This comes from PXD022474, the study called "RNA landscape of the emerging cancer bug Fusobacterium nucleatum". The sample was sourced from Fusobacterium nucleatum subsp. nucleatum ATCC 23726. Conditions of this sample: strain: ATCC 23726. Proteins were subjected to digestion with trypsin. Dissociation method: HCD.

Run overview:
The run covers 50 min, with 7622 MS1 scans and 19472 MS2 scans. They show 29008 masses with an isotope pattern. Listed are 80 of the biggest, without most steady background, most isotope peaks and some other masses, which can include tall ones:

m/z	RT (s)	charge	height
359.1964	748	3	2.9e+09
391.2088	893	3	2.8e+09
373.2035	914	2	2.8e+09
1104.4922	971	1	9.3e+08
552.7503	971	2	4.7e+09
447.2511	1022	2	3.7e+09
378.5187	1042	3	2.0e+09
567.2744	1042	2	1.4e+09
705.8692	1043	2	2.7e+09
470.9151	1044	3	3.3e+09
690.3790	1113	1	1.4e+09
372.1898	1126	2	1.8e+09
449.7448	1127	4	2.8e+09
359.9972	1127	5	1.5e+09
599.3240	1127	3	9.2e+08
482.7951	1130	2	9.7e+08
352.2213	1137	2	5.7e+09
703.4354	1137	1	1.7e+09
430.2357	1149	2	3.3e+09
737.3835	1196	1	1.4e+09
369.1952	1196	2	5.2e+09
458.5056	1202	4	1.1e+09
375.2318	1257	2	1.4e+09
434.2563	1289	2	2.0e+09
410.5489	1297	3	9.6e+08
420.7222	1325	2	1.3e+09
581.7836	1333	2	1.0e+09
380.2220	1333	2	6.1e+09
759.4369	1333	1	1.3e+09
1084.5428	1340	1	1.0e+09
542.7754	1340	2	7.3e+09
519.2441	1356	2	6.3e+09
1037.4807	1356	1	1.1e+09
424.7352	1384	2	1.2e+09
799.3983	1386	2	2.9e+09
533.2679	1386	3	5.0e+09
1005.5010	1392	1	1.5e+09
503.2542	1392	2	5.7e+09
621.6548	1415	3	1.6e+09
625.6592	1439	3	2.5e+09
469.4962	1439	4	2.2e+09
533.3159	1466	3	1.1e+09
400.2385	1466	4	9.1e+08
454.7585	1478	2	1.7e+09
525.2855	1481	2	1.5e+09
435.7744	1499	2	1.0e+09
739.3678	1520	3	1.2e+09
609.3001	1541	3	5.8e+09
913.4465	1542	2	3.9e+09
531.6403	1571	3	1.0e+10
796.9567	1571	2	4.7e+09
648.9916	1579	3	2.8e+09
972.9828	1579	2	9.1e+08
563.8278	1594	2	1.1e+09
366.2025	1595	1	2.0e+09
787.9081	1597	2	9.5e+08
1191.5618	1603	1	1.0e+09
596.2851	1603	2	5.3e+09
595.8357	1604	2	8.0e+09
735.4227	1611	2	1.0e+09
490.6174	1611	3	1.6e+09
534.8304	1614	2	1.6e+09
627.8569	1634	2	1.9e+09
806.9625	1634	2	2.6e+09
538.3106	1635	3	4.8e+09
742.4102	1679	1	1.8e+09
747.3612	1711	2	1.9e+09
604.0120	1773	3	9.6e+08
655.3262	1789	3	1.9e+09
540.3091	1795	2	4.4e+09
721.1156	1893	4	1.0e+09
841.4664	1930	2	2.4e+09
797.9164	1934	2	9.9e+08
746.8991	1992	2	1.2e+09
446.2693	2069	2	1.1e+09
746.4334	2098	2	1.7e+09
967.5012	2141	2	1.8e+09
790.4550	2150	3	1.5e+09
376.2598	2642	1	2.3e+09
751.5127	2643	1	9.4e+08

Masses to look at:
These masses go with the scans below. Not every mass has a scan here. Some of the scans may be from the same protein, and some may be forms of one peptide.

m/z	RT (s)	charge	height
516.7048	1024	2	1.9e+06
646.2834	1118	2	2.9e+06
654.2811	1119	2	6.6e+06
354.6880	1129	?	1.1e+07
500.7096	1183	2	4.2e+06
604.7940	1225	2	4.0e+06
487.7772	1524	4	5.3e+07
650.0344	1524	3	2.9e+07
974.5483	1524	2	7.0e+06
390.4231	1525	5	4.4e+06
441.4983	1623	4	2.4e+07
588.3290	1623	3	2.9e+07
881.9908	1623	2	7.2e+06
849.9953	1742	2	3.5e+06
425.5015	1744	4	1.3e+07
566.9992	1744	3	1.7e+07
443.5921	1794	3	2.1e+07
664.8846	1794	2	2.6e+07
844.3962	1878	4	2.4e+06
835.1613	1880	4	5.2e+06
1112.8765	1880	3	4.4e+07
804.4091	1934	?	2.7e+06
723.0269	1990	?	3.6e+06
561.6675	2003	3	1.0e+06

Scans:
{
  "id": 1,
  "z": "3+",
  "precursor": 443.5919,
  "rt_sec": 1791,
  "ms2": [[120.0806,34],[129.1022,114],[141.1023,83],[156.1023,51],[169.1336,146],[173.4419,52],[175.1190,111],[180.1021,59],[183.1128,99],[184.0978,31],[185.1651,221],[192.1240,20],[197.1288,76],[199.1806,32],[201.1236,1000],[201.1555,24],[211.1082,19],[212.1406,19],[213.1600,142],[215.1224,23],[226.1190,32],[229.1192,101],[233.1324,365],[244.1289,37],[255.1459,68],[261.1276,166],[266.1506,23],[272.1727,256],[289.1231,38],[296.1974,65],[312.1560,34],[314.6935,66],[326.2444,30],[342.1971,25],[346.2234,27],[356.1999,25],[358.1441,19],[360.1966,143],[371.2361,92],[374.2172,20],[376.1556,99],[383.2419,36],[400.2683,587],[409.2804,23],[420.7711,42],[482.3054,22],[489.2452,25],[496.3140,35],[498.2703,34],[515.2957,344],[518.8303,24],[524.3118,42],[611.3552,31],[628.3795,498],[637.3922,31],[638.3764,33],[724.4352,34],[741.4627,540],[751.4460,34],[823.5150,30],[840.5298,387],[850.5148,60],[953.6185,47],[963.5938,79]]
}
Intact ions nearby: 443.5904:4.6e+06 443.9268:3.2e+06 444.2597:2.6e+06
Assignments: {"y1+": 175.1190, "y2+": 272.1727, "y3+": 400.2683, "y4+": 515.2957, "y5+": 628.3795, "y5++": 314.6935, "y6+": 741.4627, "y6++": 371.2361, "y7+": 840.5298, "y7++": 420.7711, "y8+": 953.6185, "b2+": 229.1192, "b3+": 376.1556, "y2-NH3+": 255.1459, "y3-NH3+": 383.2419, "y3-NH3++": 192.1240, "y4-NH3+": 498.2703, "y5-NH3+": 611.3552, "y6-NH3+": 724.4352, "b2-H2O+": 211.1082, "b3-CH4SO+": 312.1560, "b3-H2O+": 358.1441, "b5-CH4SO+": 524.3118, "b6-CH4SO+": 637.3922, "a2+": 201.1236, "int(IV-CO)": 185.1651, "int(IV)": 213.1600, "int(LM(+15.99)-CO)": 233.1324, "int(DK)": 244.1289, "int(LM(+15.99))": 261.1276, "int(IVI)": 326.2444, "int(M(+15.99)IV)": 360.1966}
What it could be: {"DLM(+15.99)IVILDKPR": 0.99}
Protein: Fructose-1,6-bisphosphatase (glpX, D5RCD7)

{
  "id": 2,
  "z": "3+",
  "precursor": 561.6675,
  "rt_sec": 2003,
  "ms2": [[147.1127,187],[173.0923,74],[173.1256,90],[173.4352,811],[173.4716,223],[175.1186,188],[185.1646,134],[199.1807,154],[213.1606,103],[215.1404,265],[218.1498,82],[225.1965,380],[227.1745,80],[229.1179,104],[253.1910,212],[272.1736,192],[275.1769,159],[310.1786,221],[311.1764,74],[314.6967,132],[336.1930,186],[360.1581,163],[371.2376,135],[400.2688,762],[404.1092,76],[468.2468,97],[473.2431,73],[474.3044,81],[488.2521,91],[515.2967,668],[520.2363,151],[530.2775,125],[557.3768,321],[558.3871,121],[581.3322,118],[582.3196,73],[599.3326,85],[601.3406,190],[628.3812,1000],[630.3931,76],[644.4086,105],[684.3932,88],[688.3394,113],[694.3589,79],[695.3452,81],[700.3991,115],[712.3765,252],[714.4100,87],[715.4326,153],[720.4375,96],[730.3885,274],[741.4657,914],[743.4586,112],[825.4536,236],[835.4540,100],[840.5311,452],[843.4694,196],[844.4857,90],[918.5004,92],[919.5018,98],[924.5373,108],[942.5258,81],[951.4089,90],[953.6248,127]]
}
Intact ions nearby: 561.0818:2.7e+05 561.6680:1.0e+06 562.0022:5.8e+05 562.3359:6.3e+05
Relative to scan 1, this peptide measures about 354.23 Da heavier. Shared peaks include that scan's y3+, y4+, y5+, y5++, y6+, y6++, y7+ and y8+. Shifted by that mass: scan 1's b3+ to 730.3885 (b6+ here).
Assignments: {"y1+": 175.1186, "y2+": 272.1736, "y3+": 400.2688, "y4+": 515.2967, "y5+": 628.3812, "y5++": 314.6967, "y6+": 741.4657, "y6++": 371.2376, "y7+": 840.5311, "y8+": 953.6248, "b5+": 599.3326, "b6+": 730.3885, "b7+": 843.4694, "b8+": 942.5258, "b4-H2O+": 468.2468, "b5-H2O+": 581.3322, "b5-NH3+": 582.3196, "b6-H2O+": 712.3765, "b7-H2O+": 825.4536, "b8-H2O+": 924.5373, "a2+": 215.1404, "int(IV-CO)": 185.1646, "int(IL-CO)": 199.1807, "int(IV)": 213.1606, "int(IL)": 227.1745, "int(DL)": 229.1179, "int(DLM)": 360.1581, "int(DLMI)": 473.2431}
What it could be: {"ELKDLMIVILDKPR": 0.99}
Protein: Fructose-1,6-bisphosphatase (glpX, D5RCD7)

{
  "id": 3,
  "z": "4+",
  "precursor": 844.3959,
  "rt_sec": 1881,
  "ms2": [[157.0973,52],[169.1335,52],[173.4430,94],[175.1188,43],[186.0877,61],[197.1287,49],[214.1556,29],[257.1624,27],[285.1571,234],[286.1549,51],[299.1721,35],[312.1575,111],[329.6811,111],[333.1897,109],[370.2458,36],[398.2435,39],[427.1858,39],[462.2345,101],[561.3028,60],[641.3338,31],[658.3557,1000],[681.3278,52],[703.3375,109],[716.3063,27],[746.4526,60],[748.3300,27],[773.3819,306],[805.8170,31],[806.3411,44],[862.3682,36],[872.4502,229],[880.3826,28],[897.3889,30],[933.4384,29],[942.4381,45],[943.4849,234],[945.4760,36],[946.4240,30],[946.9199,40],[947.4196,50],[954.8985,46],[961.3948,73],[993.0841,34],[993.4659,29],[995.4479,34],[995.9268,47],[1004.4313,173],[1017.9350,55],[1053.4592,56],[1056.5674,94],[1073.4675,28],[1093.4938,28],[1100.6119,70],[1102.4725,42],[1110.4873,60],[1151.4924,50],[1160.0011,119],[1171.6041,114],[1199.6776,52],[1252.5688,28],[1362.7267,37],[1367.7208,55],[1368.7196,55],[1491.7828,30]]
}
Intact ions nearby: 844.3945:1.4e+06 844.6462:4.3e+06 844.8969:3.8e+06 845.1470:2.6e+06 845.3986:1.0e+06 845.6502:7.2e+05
Assignments: {"y1+": 175.1188, "y3+": 333.1897, "y4+": 462.2345, "y6+": 658.3557, "y6++": 329.6811, "y7+": 773.3819, "y8+": 872.4502, "y9+": 943.4849, "y10+": 1056.5674, "y11+": 1171.6041, "y13+": 1367.7208, "b2+": 157.0973, "b3+": 285.1571, "b4+": 398.2435, "b5+": 561.3028, "b8+": 933.4384, "b15++": 897.3889, "b16++": 946.9199, "b17++": 1004.4313, "b19++": 1102.4725, "b20++": 1160.0011, "y6-NH3+": 641.3338, "b17-NH3++": 995.9268, "b19-H2O++": 1093.4938, "b20-NH3++": 1151.4924, "a3+": 257.1624, "a4+": 370.2458, "int(PV-CO)": 169.1335, "int(GQ)": 186.0877, "int(PV)": 197.1287, "int(GQI)": 299.1721, "int(VDP)": 312.1575, "int(DPVD)": 427.1858, "b16++ M+1": 947.4196, "y13+ M+1": 1368.7196}
What it could be: {"VGQIYNEEEKDSVTYVDPVDIAVDPVEGTR, carrying a calcium ion in place of two protons (+37.947 Da) at an undetermined site": 0.90}
Protein: Fructose-1,6-bisphosphatase (glpX, D5RCD7)

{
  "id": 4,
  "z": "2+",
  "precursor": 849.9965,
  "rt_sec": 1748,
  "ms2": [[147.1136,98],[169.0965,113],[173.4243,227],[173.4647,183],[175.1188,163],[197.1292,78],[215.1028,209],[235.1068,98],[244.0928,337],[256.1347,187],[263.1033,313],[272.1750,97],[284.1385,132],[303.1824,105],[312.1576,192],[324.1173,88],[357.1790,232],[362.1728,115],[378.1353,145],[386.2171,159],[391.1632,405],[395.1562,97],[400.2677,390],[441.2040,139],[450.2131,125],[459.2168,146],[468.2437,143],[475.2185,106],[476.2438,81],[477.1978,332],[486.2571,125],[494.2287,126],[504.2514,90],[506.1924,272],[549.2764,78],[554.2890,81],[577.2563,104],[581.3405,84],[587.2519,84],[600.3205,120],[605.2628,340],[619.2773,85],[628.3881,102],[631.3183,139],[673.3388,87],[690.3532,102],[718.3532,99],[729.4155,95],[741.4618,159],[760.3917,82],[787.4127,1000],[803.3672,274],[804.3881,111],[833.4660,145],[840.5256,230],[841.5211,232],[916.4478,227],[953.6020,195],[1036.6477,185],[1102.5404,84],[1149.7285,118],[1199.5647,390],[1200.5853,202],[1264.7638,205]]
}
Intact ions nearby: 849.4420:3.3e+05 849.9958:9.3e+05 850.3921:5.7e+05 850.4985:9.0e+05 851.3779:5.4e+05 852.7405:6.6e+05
Compared with scan 2, this peptide measures about 16.00 Da heavier. The peaks in common include that scan's y1+, y2+, y3+, y5+, y6+ and y7+.
Assignments: {"y1+": 175.1188, "y2+": 272.1750, "y3+": 400.2677, "y5+": 628.3881, "y6+": 741.4618, "y7+": 840.5256, "y8+": 953.6020, "b4+": 486.2571, "y9-CH4SO+": 1036.6477, "y11-CH4SO+": 1264.7638, "b4-H2O+": 468.2437, "b5-H2O+": 581.3405}
What it could be: {"ELKDLM(+15.99)IVILDKPR": 0.90}
Protein: Fructose-1,6-bisphosphatase (glpX, D5RCD7)

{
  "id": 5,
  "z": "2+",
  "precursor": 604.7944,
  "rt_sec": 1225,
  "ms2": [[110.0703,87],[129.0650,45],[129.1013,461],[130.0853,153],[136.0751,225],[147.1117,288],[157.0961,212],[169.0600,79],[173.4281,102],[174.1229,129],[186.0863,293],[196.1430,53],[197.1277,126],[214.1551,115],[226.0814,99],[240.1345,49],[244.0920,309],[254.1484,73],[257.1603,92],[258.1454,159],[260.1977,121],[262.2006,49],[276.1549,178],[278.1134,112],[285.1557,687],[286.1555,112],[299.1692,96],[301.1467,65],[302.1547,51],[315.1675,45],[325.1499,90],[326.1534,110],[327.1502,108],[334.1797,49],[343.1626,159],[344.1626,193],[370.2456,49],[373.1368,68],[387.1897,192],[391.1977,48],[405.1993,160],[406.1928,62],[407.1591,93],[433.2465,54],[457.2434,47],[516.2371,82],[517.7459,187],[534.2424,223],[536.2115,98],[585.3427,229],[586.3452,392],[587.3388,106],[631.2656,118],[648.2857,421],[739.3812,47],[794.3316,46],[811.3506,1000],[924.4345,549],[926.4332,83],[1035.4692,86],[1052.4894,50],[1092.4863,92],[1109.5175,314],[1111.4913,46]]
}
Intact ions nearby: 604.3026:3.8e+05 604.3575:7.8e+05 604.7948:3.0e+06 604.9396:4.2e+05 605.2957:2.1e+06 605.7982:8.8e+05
Assignments: {"y1+": 147.1117, "y2+": 276.1549, "y3+": 405.1993, "y4+": 534.2424, "y5+": 648.2857, "y6+": 811.3506, "y7+": 924.4345, "y8+": 1052.4894, "y9+": 1109.5175, "b2+": 157.0961, "b3+": 285.1557, "y1-NH3+": 130.0853, "y2-H2O+": 258.1454, "y3-H2O+": 387.1897, "y4-H2O+": 516.2371, "y5-NH3+": 631.2656, "y6-NH3+": 794.3316, "y8-NH3+": 1035.4692, "y8-H2O++": 517.7459, "y9-NH3+": 1092.4863, "a2+": 129.1013, "a3+": 257.1603, "int(GQ)": 186.0863, "int(NE-H2O)": 226.0814, "int(NE)": 244.0920, "int(YN)": 278.1134, "int(NEE)": 373.1368, "int(IYN)": 391.1977, "int(YNE)": 407.1591, "Imm-Y": 136.0751}
What it could be: {"VGQIYNEEEK": 0.99}
Protein: Fructose-1,6-bisphosphatase (glpX, D5RCD7)

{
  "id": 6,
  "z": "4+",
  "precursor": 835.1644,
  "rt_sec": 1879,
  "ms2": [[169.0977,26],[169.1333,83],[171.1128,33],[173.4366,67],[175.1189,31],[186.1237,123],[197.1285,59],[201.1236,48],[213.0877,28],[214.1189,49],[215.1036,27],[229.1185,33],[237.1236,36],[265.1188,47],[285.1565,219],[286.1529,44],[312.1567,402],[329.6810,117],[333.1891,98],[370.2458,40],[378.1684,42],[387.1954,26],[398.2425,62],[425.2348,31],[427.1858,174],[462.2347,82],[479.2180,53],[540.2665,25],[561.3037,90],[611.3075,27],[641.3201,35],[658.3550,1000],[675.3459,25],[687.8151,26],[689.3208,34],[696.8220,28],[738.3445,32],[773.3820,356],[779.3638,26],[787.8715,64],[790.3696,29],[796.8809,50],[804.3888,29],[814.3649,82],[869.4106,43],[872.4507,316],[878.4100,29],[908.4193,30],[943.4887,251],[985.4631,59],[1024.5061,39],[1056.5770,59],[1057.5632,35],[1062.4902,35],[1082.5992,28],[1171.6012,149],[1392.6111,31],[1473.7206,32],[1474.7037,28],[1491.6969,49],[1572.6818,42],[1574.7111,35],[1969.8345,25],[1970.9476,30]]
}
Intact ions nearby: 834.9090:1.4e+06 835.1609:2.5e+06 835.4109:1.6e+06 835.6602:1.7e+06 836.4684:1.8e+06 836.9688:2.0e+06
Assignments: {"y1+": 175.1189, "y3+": 333.1891, "y4+": 462.2347, "y6+": 658.3550, "y6++": 329.6810, "y7+": 773.3820, "y7++": 387.1954, "y8+": 872.4507, "y9+": 943.4887, "y10+": 1056.5770, "y11+": 1171.6012, "b3+": 285.1565, "b4+": 398.2425, "b5+": 561.3037, "b6+": 675.3459, "b7+": 804.3888, "b9+": 1062.4902, "b12++": 696.8220, "b13+": 1491.6969, "b14++": 796.8809, "b15++": 878.4100, "b17++": 985.4631, "y6-NH3+": 641.3201, "b12-H2O++": 687.8151, "b14-H2O++": 787.8715, "b15-H2O++": 869.4106, "a4+": 370.2458, "int(PV-CO)": 169.1333, "int(AV)": 171.1128, "int(PV)": 197.1285, "int(VT)": 201.1236, "int(DP)": 213.0877, "int(VD)": 215.1036, "int(DI)": 229.1185, "int(TY-CO)": 237.1236, "int(TY)": 265.1188, "int(VDP)": 312.1567, "int(YVD)": 378.1684, "int(DPVD)": 427.1858, "int(TYVD)": 479.2180}
What it could be: {"VGQIYNEEEKDSVTYVDPVDIAVDPVEGTR with an M+1 precursor": 0.90}
Protein: Fructose-1,6-bisphosphatase (glpX, D5RCD7)

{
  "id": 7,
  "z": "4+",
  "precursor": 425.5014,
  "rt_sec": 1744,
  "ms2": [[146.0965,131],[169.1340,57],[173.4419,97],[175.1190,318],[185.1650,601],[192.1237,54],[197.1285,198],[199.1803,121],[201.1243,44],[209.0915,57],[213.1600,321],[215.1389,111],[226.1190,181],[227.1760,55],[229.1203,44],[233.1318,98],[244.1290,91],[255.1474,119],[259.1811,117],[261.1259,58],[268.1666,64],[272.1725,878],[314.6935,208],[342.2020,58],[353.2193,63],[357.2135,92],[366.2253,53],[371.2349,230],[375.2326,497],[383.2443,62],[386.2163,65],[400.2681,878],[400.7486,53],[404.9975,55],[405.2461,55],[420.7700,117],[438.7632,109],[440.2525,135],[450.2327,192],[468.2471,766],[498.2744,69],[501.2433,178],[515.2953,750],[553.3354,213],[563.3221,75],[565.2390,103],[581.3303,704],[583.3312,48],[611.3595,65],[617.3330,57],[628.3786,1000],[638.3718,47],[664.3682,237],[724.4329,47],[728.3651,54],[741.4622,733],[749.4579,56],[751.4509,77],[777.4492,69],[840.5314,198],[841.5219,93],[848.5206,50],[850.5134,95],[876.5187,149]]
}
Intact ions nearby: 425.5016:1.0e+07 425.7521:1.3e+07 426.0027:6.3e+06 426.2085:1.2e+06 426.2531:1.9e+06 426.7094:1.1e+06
The same neutral mass as scan 4, at another charge and at about the same time. Shared peaks include that scan's y1+, y2+, y3+, y5+, y6+ and y7+.
Assignments: {"y1+": 175.1190, "y2+": 272.1725, "y3+": 400.2681, "y4+": 515.2953, "y5+": 628.3786, "y5++": 314.6935, "y6+": 741.4622, "y7+": 840.5314, "y7++": 420.7700, "y10+++": 405.2461, "y2-NH3+": 255.1474, "y3-NH3+": 383.2443, "y3-NH3++": 192.1237, "y6-NH3+": 724.4329, "b3-H2O+": 353.2193, "b4-H2O+": 468.2471, "b5-H2O+": 581.3303, "b6-H2O+": 728.3651, "a2+": 215.1389, "int(IV-CO)": 185.1650, "int(IL-CO)": 199.1803, "int(DL-CO)": 201.1243, "int(IV)": 213.1600, "int(IL)": 227.1760, "int(DL)": 229.1203, "int(LM(+15.99)-CO)": 233.1318, "int(KD)": 244.1290, "int(LM(+15.99))": 261.1259, "int(ILD)": 342.2020, "int(LKD)": 357.2135}
What it could be: {"ELKDLM(+15.99)IVILDKPR": 0.99}
Protein: Fructose-1,6-bisphosphatase (glpX, D5RCD7)

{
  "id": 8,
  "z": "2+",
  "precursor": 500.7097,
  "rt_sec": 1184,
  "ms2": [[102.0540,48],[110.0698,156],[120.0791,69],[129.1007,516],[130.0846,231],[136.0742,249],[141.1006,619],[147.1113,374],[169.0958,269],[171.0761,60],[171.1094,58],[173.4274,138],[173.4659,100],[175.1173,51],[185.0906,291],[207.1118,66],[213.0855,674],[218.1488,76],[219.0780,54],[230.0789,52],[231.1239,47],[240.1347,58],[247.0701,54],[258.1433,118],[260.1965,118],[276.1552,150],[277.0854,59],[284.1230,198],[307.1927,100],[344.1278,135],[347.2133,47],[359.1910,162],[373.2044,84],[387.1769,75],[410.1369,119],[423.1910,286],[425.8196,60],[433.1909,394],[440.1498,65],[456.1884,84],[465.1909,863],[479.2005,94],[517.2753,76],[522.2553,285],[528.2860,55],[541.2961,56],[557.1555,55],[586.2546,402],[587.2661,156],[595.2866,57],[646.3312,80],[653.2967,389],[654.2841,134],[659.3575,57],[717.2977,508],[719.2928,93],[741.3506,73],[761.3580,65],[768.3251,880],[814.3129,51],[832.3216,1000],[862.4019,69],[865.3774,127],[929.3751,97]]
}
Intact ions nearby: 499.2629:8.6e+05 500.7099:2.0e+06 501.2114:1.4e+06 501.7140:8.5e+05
Assignments: {"y1+": 147.1113, "y2+": 276.1552, "y3+": 423.1910, "y4+": 586.2546, "y5+": 717.2977, "y6+": 832.3216, "y7+": 929.3751, "y7++": 465.1909, "b2+": 169.0958, "b3+": 284.1230, "y1-H2O+": 129.1007, "y1-NH3+": 130.0846, "y2-H2O+": 258.1433, "y3-CH4SO+": 359.1910, "y4-CH4SO+": 522.2553, "y5-CH4SO+": 653.2967, "y6-CH4SO+": 768.3251, "y6-H2O+": 814.3129, "y7-CH4SO+": 865.3774, "y7-CH4SO++": 433.1909, "y7-H2O++": 456.1884, "a2+": 141.1006, "int(PD-CO)": 185.0906, "int(PD)": 213.0855, "int(M(+15.99)E)": 277.0854, "int(PDM)": 344.1278, "int(DMY)": 410.1369, "int(YM(+15.99)E)": 440.1498, "Imm-E": 102.0540, "Imm-Y": 136.0742}
What it could be: {"APDMYM(+15.99)EK": 0.99}
Protein: Fructose-1,6-bisphosphatase (glpX, D5RCD7)

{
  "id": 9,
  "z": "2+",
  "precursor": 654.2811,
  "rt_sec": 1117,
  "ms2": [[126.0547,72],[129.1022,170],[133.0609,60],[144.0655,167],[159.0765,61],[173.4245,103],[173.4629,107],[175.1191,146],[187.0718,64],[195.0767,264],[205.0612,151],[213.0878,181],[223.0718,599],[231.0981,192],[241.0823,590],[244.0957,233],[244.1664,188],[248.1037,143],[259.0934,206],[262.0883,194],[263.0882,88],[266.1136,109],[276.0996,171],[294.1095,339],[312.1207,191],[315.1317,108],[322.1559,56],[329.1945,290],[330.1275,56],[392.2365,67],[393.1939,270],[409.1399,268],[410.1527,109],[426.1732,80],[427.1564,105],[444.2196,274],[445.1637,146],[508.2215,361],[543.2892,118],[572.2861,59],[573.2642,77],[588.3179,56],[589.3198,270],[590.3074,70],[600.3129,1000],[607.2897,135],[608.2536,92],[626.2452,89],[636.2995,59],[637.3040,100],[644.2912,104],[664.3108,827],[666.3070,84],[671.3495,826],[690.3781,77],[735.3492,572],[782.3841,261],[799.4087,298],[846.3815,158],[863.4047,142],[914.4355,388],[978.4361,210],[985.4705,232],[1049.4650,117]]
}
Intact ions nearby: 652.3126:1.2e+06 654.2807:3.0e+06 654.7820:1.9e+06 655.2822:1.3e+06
Assignments: {"y1+": 175.1191, "y2+": 322.1559, "y3+": 393.1939, "y4+": 508.2215, "y5+": 607.2897, "y6+": 664.3108, "y7+": 735.3492, "y8+": 863.4047, "y9+": 978.4361, "y10+": 1049.4650, "b2+": 259.0934, "b3+": 330.1275, "b4+": 445.1637, "y3-CH4SO+": 329.1945, "y4-CH4SO+": 444.2196, "y5-CH4SO+": 543.2892, "y6-CH4SO+": 600.3129, "y7-CH4SO+": 671.3495, "y8-CH4SO+": 799.4087, "y8-NH3+": 846.3815, "y9-CH4SO+": 914.4355, "y10-CH4SO+": 985.4705, "b2-H2O+": 241.0823, "b3-H2O+": 312.1207, "b6-H2O+": 626.2452, "a1+": 144.0655, "a2+": 231.0981, "int(ADQ)": 315.1317}
What it could be: {"(+42.01)-ESADQAGVDAM(+15.99)R": 0.85}
Protein: Fructose-1,6-bisphosphatase (glpX, D5RCD7)

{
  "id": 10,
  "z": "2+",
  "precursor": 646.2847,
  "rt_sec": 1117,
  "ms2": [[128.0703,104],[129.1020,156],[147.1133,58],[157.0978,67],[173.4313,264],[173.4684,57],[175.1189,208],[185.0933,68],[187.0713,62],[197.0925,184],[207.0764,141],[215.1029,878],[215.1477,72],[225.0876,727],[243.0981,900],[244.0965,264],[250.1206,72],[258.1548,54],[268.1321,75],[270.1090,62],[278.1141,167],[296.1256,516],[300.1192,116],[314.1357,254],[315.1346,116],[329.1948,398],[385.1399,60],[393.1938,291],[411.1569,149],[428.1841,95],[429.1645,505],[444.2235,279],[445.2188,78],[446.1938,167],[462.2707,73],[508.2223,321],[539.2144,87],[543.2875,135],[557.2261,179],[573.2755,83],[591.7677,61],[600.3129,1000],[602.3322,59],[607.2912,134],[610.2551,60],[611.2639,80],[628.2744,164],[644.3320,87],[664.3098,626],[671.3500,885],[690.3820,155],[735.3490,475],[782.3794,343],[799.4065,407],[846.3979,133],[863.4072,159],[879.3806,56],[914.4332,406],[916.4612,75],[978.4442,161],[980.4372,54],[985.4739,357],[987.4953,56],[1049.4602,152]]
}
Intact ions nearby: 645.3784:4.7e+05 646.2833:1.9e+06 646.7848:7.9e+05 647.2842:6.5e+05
Compared with scan 9, this peptide measures about 15.99 Da lighter. Recurring here: that scan's y3+, y4+, y5+, y6+, y7+, y8+, y9+ and y10+. Shifted by that mass: that scan's b2+ to 243.0981, b3+ to 314.1357, b4+ to 429.1645.
Assignments: {"y1+": 175.1189, "y3+": 393.1938, "y4+": 508.2223, "y5+": 607.2912, "y6+": 664.3098, "y7+": 735.3490, "y8+": 863.4072, "y9+": 978.4442, "y10+": 1049.4602, "b2+": 243.0981, "b3+": 314.1357, "b4+": 429.1645, "b5+": 557.2261, "y2-CH4SO+": 258.1548, "y3-CH4SO+": 329.1948, "y4-CH4SO+": 444.2235, "y5-CH4SO+": 543.2875, "y6-CH4SO+": 600.3129, "y7-CH4SO+": 671.3500, "y8-CH4SO+": 799.4065, "y9-CH4SO+": 914.4332, "y10-CH4SO+": 985.4739, "b2-H2O+": 225.0876, "b3-H2O+": 296.1256, "b4-H2O+": 411.1569, "b5-H2O+": 539.2144, "b6-H2O+": 610.2551, "a1+": 128.0703, "a2+": 215.1029, "int(GV-CO)": 129.1020, "int(GV)": 157.0978, "int(AD)": 187.0713, "int(DQ)": 244.0965}
What it could be: {"(+26.02)-ESADQAGVDAM(+15.99)R": 0.90}
Protein: Fructose-1,6-bisphosphatase (glpX, D5RCD7)

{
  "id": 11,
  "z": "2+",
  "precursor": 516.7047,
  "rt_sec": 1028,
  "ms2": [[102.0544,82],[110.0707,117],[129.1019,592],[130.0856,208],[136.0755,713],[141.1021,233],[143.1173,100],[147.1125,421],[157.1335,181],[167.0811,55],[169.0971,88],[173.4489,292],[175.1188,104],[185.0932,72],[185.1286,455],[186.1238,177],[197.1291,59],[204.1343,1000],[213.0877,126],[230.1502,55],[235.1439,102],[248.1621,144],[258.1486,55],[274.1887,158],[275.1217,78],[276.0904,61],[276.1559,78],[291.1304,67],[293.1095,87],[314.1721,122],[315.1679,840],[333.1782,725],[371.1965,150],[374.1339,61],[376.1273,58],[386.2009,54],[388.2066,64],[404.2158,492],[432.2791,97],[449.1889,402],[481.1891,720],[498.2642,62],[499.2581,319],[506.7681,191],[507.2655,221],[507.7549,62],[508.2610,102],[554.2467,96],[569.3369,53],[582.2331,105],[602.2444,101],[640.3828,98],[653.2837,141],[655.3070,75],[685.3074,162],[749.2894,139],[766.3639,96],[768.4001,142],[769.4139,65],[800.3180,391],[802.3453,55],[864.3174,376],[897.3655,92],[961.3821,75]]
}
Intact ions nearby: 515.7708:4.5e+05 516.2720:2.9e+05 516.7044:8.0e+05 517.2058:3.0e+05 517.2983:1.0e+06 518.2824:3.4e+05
Relative to scan 8, this peptide measures about 31.99 Da heavier. Shared peaks include scan 8's b2+, y1+ and y2+. Moved by the same mass, divided by the ion's charge: that scan's y5+ to 749.2894, y6+ to 864.3174, y7+ to 961.3821, y7++ to 481.1891.
Assignments: {"y1+": 147.1125, "y2+": 276.1559, "y4+": 602.2444, "y5+": 749.2894, "y6+": 864.3174, "y7+": 961.3821, "y7++": 481.1891, "b2+": 169.0971, "y1-H2O+": 129.1019, "y1-NH3+": 130.0856, "y2-H2O+": 258.1486, "y4-NH3++": 293.1095, "y6-CH4SO+": 800.3180, "y7-CH4SO+": 897.3655, "y7-CH4SO++": 449.1889, "a2+": 141.1021, "Imm-E": 102.0544, "Imm-Y": 136.0755}
What it could be: {"APDM(+15.99)YM(+31.99)EK": 0.90}
Protein: Fructose-1,6-bisphosphatase (glpX, D5RCD7)

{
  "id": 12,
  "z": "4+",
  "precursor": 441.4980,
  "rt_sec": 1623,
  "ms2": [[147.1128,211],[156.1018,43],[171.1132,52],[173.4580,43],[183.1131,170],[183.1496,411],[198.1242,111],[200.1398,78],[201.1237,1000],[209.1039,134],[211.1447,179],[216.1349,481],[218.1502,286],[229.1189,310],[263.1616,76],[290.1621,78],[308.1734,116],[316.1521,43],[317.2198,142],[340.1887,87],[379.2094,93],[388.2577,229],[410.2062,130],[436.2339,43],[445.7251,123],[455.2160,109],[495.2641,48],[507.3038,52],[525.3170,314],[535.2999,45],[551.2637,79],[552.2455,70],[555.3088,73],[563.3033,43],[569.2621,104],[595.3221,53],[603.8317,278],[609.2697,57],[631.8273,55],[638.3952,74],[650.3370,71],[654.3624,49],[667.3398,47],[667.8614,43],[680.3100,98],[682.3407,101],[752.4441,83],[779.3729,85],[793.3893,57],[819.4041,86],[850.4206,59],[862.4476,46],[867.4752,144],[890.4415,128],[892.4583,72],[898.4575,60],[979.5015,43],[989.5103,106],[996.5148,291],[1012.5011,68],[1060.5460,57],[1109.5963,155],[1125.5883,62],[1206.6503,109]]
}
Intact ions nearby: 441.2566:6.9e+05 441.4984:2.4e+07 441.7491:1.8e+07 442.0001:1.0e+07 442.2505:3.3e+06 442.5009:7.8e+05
Assignments: {"y1+": 147.1128, "y2+": 218.1502, "y3+": 317.2198, "y4+": 388.2577, "y5+": 525.3170, "y5++": 263.1616, "y6+": 638.3952, "y7+": 752.4441, "y8+": 867.4752, "y9+": 996.5148, "y10+": 1109.5963, "y10++": 555.3088, "y11+": 1206.6503, "y11++": 603.8317, "b2+": 229.1189, "b10+": 1125.5883, "b10++": 563.3033, "y2-H2O+": 200.1398, "y9-NH3+": 979.5015, "y11-NH3++": 595.3221, "a2+": 201.1237, "int(AV)": 171.1132, "int(PL-CO)": 183.1496, "int(SK-H2O)": 198.1242, "int(HA)": 209.1039, "int(PL)": 211.1447, "int(SK)": 216.1349, "int(HAV)": 308.1734, "int(DLS)": 316.1521, "int(PLE)": 340.1887, "int(HAVA)": 379.2094, "int(NIHA)": 436.2339, "int(PLED)": 455.2160, "int(PLEDN)": 569.2621, "int(PLEDNI)": 682.3407}
What it could be: {"IDLSKPLEDNIHAVAK": 0.99}
Protein: Fructose-1,6-bisphosphatase (glpX, D5RCD7)

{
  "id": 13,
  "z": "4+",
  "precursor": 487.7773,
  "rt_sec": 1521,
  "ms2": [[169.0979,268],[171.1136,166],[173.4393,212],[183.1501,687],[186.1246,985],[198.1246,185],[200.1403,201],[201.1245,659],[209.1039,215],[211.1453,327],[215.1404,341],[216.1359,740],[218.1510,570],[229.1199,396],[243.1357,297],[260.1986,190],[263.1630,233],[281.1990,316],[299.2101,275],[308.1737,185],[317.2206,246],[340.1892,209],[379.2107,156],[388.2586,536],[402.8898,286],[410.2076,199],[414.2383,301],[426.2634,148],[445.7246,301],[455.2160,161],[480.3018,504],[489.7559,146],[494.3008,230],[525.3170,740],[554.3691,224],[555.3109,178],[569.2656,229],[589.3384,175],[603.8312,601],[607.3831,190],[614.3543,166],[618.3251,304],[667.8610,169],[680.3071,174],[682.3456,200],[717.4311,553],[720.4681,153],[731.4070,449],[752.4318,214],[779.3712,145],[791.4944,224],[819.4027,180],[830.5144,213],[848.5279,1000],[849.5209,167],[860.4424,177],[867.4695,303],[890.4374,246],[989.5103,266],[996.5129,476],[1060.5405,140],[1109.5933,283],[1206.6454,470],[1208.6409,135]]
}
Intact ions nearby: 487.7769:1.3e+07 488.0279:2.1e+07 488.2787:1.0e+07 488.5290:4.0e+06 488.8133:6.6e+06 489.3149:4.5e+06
Compared with scan 12, this peptide measures about 185.12 Da heavier. The peaks in common include that scan's y5+, y5++, y8+, y9+, y10+, y10++, y11+ and y11++. Shifted by that mass: scan 12's b2+ to 414.2383 (b4+ here).
Assignments: {"y2+": 218.1510, "y3+": 317.2206, "y4+": 388.2586, "y5+": 525.3170, "y5++": 263.1630, "y8+": 867.4695, "y9+": 996.5129, "y10+": 1109.5933, "y10++": 555.3109, "y11+": 1206.6454, "y11++": 603.8312, "y11+++": 402.8898, "b2+": 186.1246, "b3+": 299.2101, "b4+": 414.2383, "b6+": 614.3543, "y2-H2O+": 200.1403, "y2-NH3+": 201.1245, "y9-H2O++": 489.7559, "b2-NH3+": 169.0979, "b3-H2O+": 281.1990, "int(AV)": 171.1136, "int(PL-CO)": 183.1501, "int(SK-H2O)": 198.1246, "int(HA)": 209.1039, "int(PL)": 211.1453, "int(LE-CO)": 215.1404, "int(SK)": 216.1359, "int(ID)": 229.1199, "int(LE)": 243.1357, "int(HAV)": 308.1737, "int(PLE)": 340.1892, "int(HAVA)": 379.2107, "int(PLED)": 455.2160, "int(PLEDNI)": 682.3456}
What it could be: {"GKIDLSKPLEDNIHAVAK": 0.99}
Protein: Fructose-1,6-bisphosphatase (glpX, D5RCD7)

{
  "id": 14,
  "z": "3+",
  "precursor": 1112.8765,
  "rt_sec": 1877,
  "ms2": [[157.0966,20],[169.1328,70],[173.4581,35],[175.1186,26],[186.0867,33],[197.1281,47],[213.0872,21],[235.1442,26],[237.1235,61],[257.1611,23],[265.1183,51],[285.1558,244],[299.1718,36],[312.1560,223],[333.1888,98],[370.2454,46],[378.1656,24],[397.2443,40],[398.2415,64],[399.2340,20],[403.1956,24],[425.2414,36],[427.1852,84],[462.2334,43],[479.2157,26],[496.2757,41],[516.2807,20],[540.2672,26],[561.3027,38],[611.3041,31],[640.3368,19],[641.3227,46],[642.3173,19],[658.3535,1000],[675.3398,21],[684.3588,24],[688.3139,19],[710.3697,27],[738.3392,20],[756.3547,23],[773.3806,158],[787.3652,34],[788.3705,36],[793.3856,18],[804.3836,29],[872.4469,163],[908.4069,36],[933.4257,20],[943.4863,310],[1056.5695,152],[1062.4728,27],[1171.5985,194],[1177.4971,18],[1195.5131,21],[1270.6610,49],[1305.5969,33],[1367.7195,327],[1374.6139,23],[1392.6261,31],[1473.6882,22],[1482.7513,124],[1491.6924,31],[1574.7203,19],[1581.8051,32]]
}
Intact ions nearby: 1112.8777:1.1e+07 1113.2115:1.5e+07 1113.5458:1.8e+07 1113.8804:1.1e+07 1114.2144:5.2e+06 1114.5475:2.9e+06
Relative to scan 3, this peptide measures about 37.95 Da lighter. Shared peaks include that scan's y4+, y6+, y7+, y8+, y9+, y10+, y11+ and y13+.
Assignments: {"y1+": 175.1186, "y3+": 333.1888, "y4+": 462.2334, "y6+": 658.3535, "y7+": 773.3806, "y8+": 872.4469, "y9+": 943.4863, "y10+": 1056.5695, "y11+": 1171.5985, "y12+": 1270.6610, "y13+": 1367.7195, "y13++": 684.3588, "y14+": 1482.7513, "y15+": 1581.8051, "b2+": 157.0966, "b3+": 285.1558, "b4+": 398.2415, "b5+": 561.3027, "b6+": 675.3398, "b7+": 804.3836, "b8+": 933.4257, "b9+": 1062.4728, "b11+": 1305.5969, "b12+": 1392.6261, "b13+": 1491.6924, "y6-H2O+": 640.3368, "y6-NH3+": 641.3227, "y7-NH3+": 756.3547, "b7-NH3+": 787.3652, "b12-H2O+": 1374.6139, "b12-NH3++": 688.3139, "b13-H2O+": 1473.6882, "b14-H2O+": 1574.7203, "b14-NH3++": 788.3705, "a3+": 257.1611, "a4+": 370.2454, "int(PV-CO)": 169.1328, "int(GQ)": 186.0867, "int(PV)": 197.1281, "int(DP)": 213.0872, "int(TY-CO)": 237.1235, "int(TY)": 265.1183, "int(GQI)": 299.1718, "int(VDP)": 312.1560, "int(YVD)": 378.1656, "int(PVDI)": 425.2414, "int(DPVD)": 427.1852, "int(TYVD)": 479.2157, "int(PVDIA)": 496.2757}
What it could be: {"VGQIYNEEEKDSVTYVDPVDIAVDPVEGTR": 0.99}
Protein: Fructose-1,6-bisphosphatase (glpX, D5RCD7)

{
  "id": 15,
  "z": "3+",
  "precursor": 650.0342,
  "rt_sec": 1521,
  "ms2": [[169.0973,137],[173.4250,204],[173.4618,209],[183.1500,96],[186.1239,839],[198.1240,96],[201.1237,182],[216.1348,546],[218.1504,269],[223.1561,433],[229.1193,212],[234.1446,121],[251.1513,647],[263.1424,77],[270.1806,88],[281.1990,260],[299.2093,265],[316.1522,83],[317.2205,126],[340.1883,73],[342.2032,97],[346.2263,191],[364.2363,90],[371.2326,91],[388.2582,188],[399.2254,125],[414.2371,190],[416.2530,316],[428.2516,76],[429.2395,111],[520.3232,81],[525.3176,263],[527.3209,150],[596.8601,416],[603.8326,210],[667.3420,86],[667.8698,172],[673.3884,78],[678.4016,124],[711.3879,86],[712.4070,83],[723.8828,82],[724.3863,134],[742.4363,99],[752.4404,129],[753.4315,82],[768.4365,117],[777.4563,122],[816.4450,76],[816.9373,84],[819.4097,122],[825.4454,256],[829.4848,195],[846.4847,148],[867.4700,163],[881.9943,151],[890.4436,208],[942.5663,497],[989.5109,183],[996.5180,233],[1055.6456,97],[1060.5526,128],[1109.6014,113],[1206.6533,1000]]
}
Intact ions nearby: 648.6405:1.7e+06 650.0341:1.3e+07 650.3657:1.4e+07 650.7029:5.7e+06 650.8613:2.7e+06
The same neutral mass as scan 13, at another charge and at about the same time. Recurring here: that scan's y3+, y4+, y5+, y8+, y9+, y10+, y11+ and y11++.
Assignments: {"y2+": 218.1504, "y3+": 317.2205, "y4+": 388.2582, "y5+": 525.3176, "y7+": 752.4404, "y8+": 867.4700, "y9+": 996.5180, "y10+": 1109.6014, "y11+": 1206.6533, "y11++": 603.8326, "y12++": 667.8698, "y13++": 711.3879, "y15++": 825.4454, "y16++": 881.9943, "b2+": 186.1239, "b3+": 299.2093, "b4+": 414.2371, "b5+": 527.3209, "b13++": 712.4070, "b15++": 816.4450, "y2-NH3+": 201.1237, "y4-NH3+": 371.2326, "y15-NH3++": 816.9373, "b2-NH3+": 169.0973, "b3-H2O+": 281.1990, "int(SK-H2O)": 198.1240, "int(SK)": 216.1348, "int(IH-CO)": 223.1561, "int(ID)": 229.1193, "int(IH)": 251.1513, "int(DLS)": 316.1522, "int(PLE)": 340.1883, "int(IDL)": 342.2032, "int(IDLS)": 429.2395}
What it could be: {"GKIDLSKPLEDNIHAVAK": 0.99}
Protein: Fructose-1,6-bisphosphatase (glpX, D5RCD7)

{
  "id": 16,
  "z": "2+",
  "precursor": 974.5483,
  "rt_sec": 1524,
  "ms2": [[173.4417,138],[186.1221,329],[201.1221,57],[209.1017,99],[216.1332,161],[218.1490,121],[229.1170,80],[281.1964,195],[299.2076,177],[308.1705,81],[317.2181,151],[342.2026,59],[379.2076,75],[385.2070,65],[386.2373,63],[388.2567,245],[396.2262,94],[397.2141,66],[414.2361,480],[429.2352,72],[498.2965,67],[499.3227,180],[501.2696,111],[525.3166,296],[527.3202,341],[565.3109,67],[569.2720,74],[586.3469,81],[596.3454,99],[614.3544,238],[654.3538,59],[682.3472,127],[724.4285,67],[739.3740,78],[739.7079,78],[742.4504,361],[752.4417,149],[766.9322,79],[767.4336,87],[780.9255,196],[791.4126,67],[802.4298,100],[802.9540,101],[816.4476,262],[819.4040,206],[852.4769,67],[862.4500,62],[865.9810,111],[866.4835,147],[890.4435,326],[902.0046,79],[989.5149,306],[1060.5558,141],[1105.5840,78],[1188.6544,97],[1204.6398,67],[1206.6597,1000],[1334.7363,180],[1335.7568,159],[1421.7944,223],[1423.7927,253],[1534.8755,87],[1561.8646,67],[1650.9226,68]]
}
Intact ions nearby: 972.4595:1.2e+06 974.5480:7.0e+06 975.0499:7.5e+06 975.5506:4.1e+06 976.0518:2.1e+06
Same neutral mass as scan 15, in a different charge state and at about the same time. Recurring here: that scan's b5+, b15++, y2+, y3+, y4+, y5+, y7+ and y11+.
Assignments: {"y2+": 218.1490, "y3+": 317.2181, "y4+": 388.2567, "y5+": 525.3166, "y7+": 752.4417, "y11+": 1206.6597, "y12+": 1334.7363, "y13+": 1421.7944, "y14+": 1534.8755, "b2+": 186.1221, "b3+": 299.2076, "b4+": 414.2361, "b5+": 527.3202, "b6+": 614.3544, "b7+": 742.4504, "b13+": 1423.7927, "b14++": 780.9255, "b15++": 816.4476, "b16++": 865.9810, "y2-NH3+": 201.1221, "y11-H2O+": 1188.6544, "b3-H2O+": 281.1964, "b4-H2O+": 396.2262, "b4-NH3+": 397.2141, "b6-H2O+": 596.3454, "b7-H2O+": 724.4285, "a5+": 499.3227, "int(SK)": 216.1332, "int(ID)": 229.1170, "int(HAV)": 308.1705, "int(IDL)": 342.2026, "int(HAVA)": 379.2076, "int(IDLS)": 429.2352, "int(PLEDNI)": 682.3472, "b16++ M+1": 866.4835}
What it could be: {"GKIDLSKPLEDNIHAVAK": 0.99}
Protein: Fructose-1,6-bisphosphatase (glpX, D5RCD7)

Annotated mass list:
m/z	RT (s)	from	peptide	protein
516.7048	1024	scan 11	APDM(+15.99)YM(+31.99)EK	glpX
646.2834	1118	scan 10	(+26.02)-ESADQAGVDAM(+15.99)R	glpX
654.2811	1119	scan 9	(+42.01)-ESADQAGVDAM(+15.99)R	glpX
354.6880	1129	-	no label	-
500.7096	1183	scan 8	APDMYM(+15.99)EK	glpX
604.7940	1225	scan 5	VGQIYNEEEK	glpX
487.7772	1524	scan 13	GKIDLSKPLEDNIHAVAK	glpX
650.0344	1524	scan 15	GKIDLSKPLEDNIHAVAK	glpX
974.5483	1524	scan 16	GKIDLSKPLEDNIHAVAK	glpX
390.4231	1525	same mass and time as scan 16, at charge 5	GKIDLSKPLEDNIHAVAK	glpX
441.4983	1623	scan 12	IDLSKPLEDNIHAVAK	glpX
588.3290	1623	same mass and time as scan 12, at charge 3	IDLSKPLEDNIHAVAK	glpX
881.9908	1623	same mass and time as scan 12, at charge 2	IDLSKPLEDNIHAVAK	glpX
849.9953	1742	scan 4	ELKDLM(+15.99)IVILDKPR	glpX
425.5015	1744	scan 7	ELKDLM(+15.99)IVILDKPR	glpX
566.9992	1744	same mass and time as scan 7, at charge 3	ELKDLM(+15.99)IVILDKPR	glpX
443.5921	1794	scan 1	DLM(+15.99)IVILDKPR	glpX
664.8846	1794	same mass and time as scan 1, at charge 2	DLM(+15.99)IVILDKPR	glpX
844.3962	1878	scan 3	VGQIYNEEEKDSVTYVDPVDIAVDPVEGTR with a calcium ion in place of two protons (+37.947 Da); the site is not settled	glpX
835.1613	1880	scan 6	VGQIYNEEEKDSVTYVDPVDIAVDPVEGTR with an M+1 precursor	glpX
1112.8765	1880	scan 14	VGQIYNEEEKDSVTYVDPVDIAVDPVEGTR	glpX
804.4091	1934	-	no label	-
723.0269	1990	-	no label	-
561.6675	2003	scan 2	ELKDLMIVILDKPR	glpX

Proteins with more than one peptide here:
- Scans 1, 2, 3, 4, 5, 6, 7, 8, 9, 10, 11, 12, 13, 14, 15 and 16: 8 peptides of Fructose-1,6-bisphosphatase (glpX, D5RCD7). These scans cover residues 30-41, 72-101, 125-132, 141-158 and 163-176 of its 346 residues.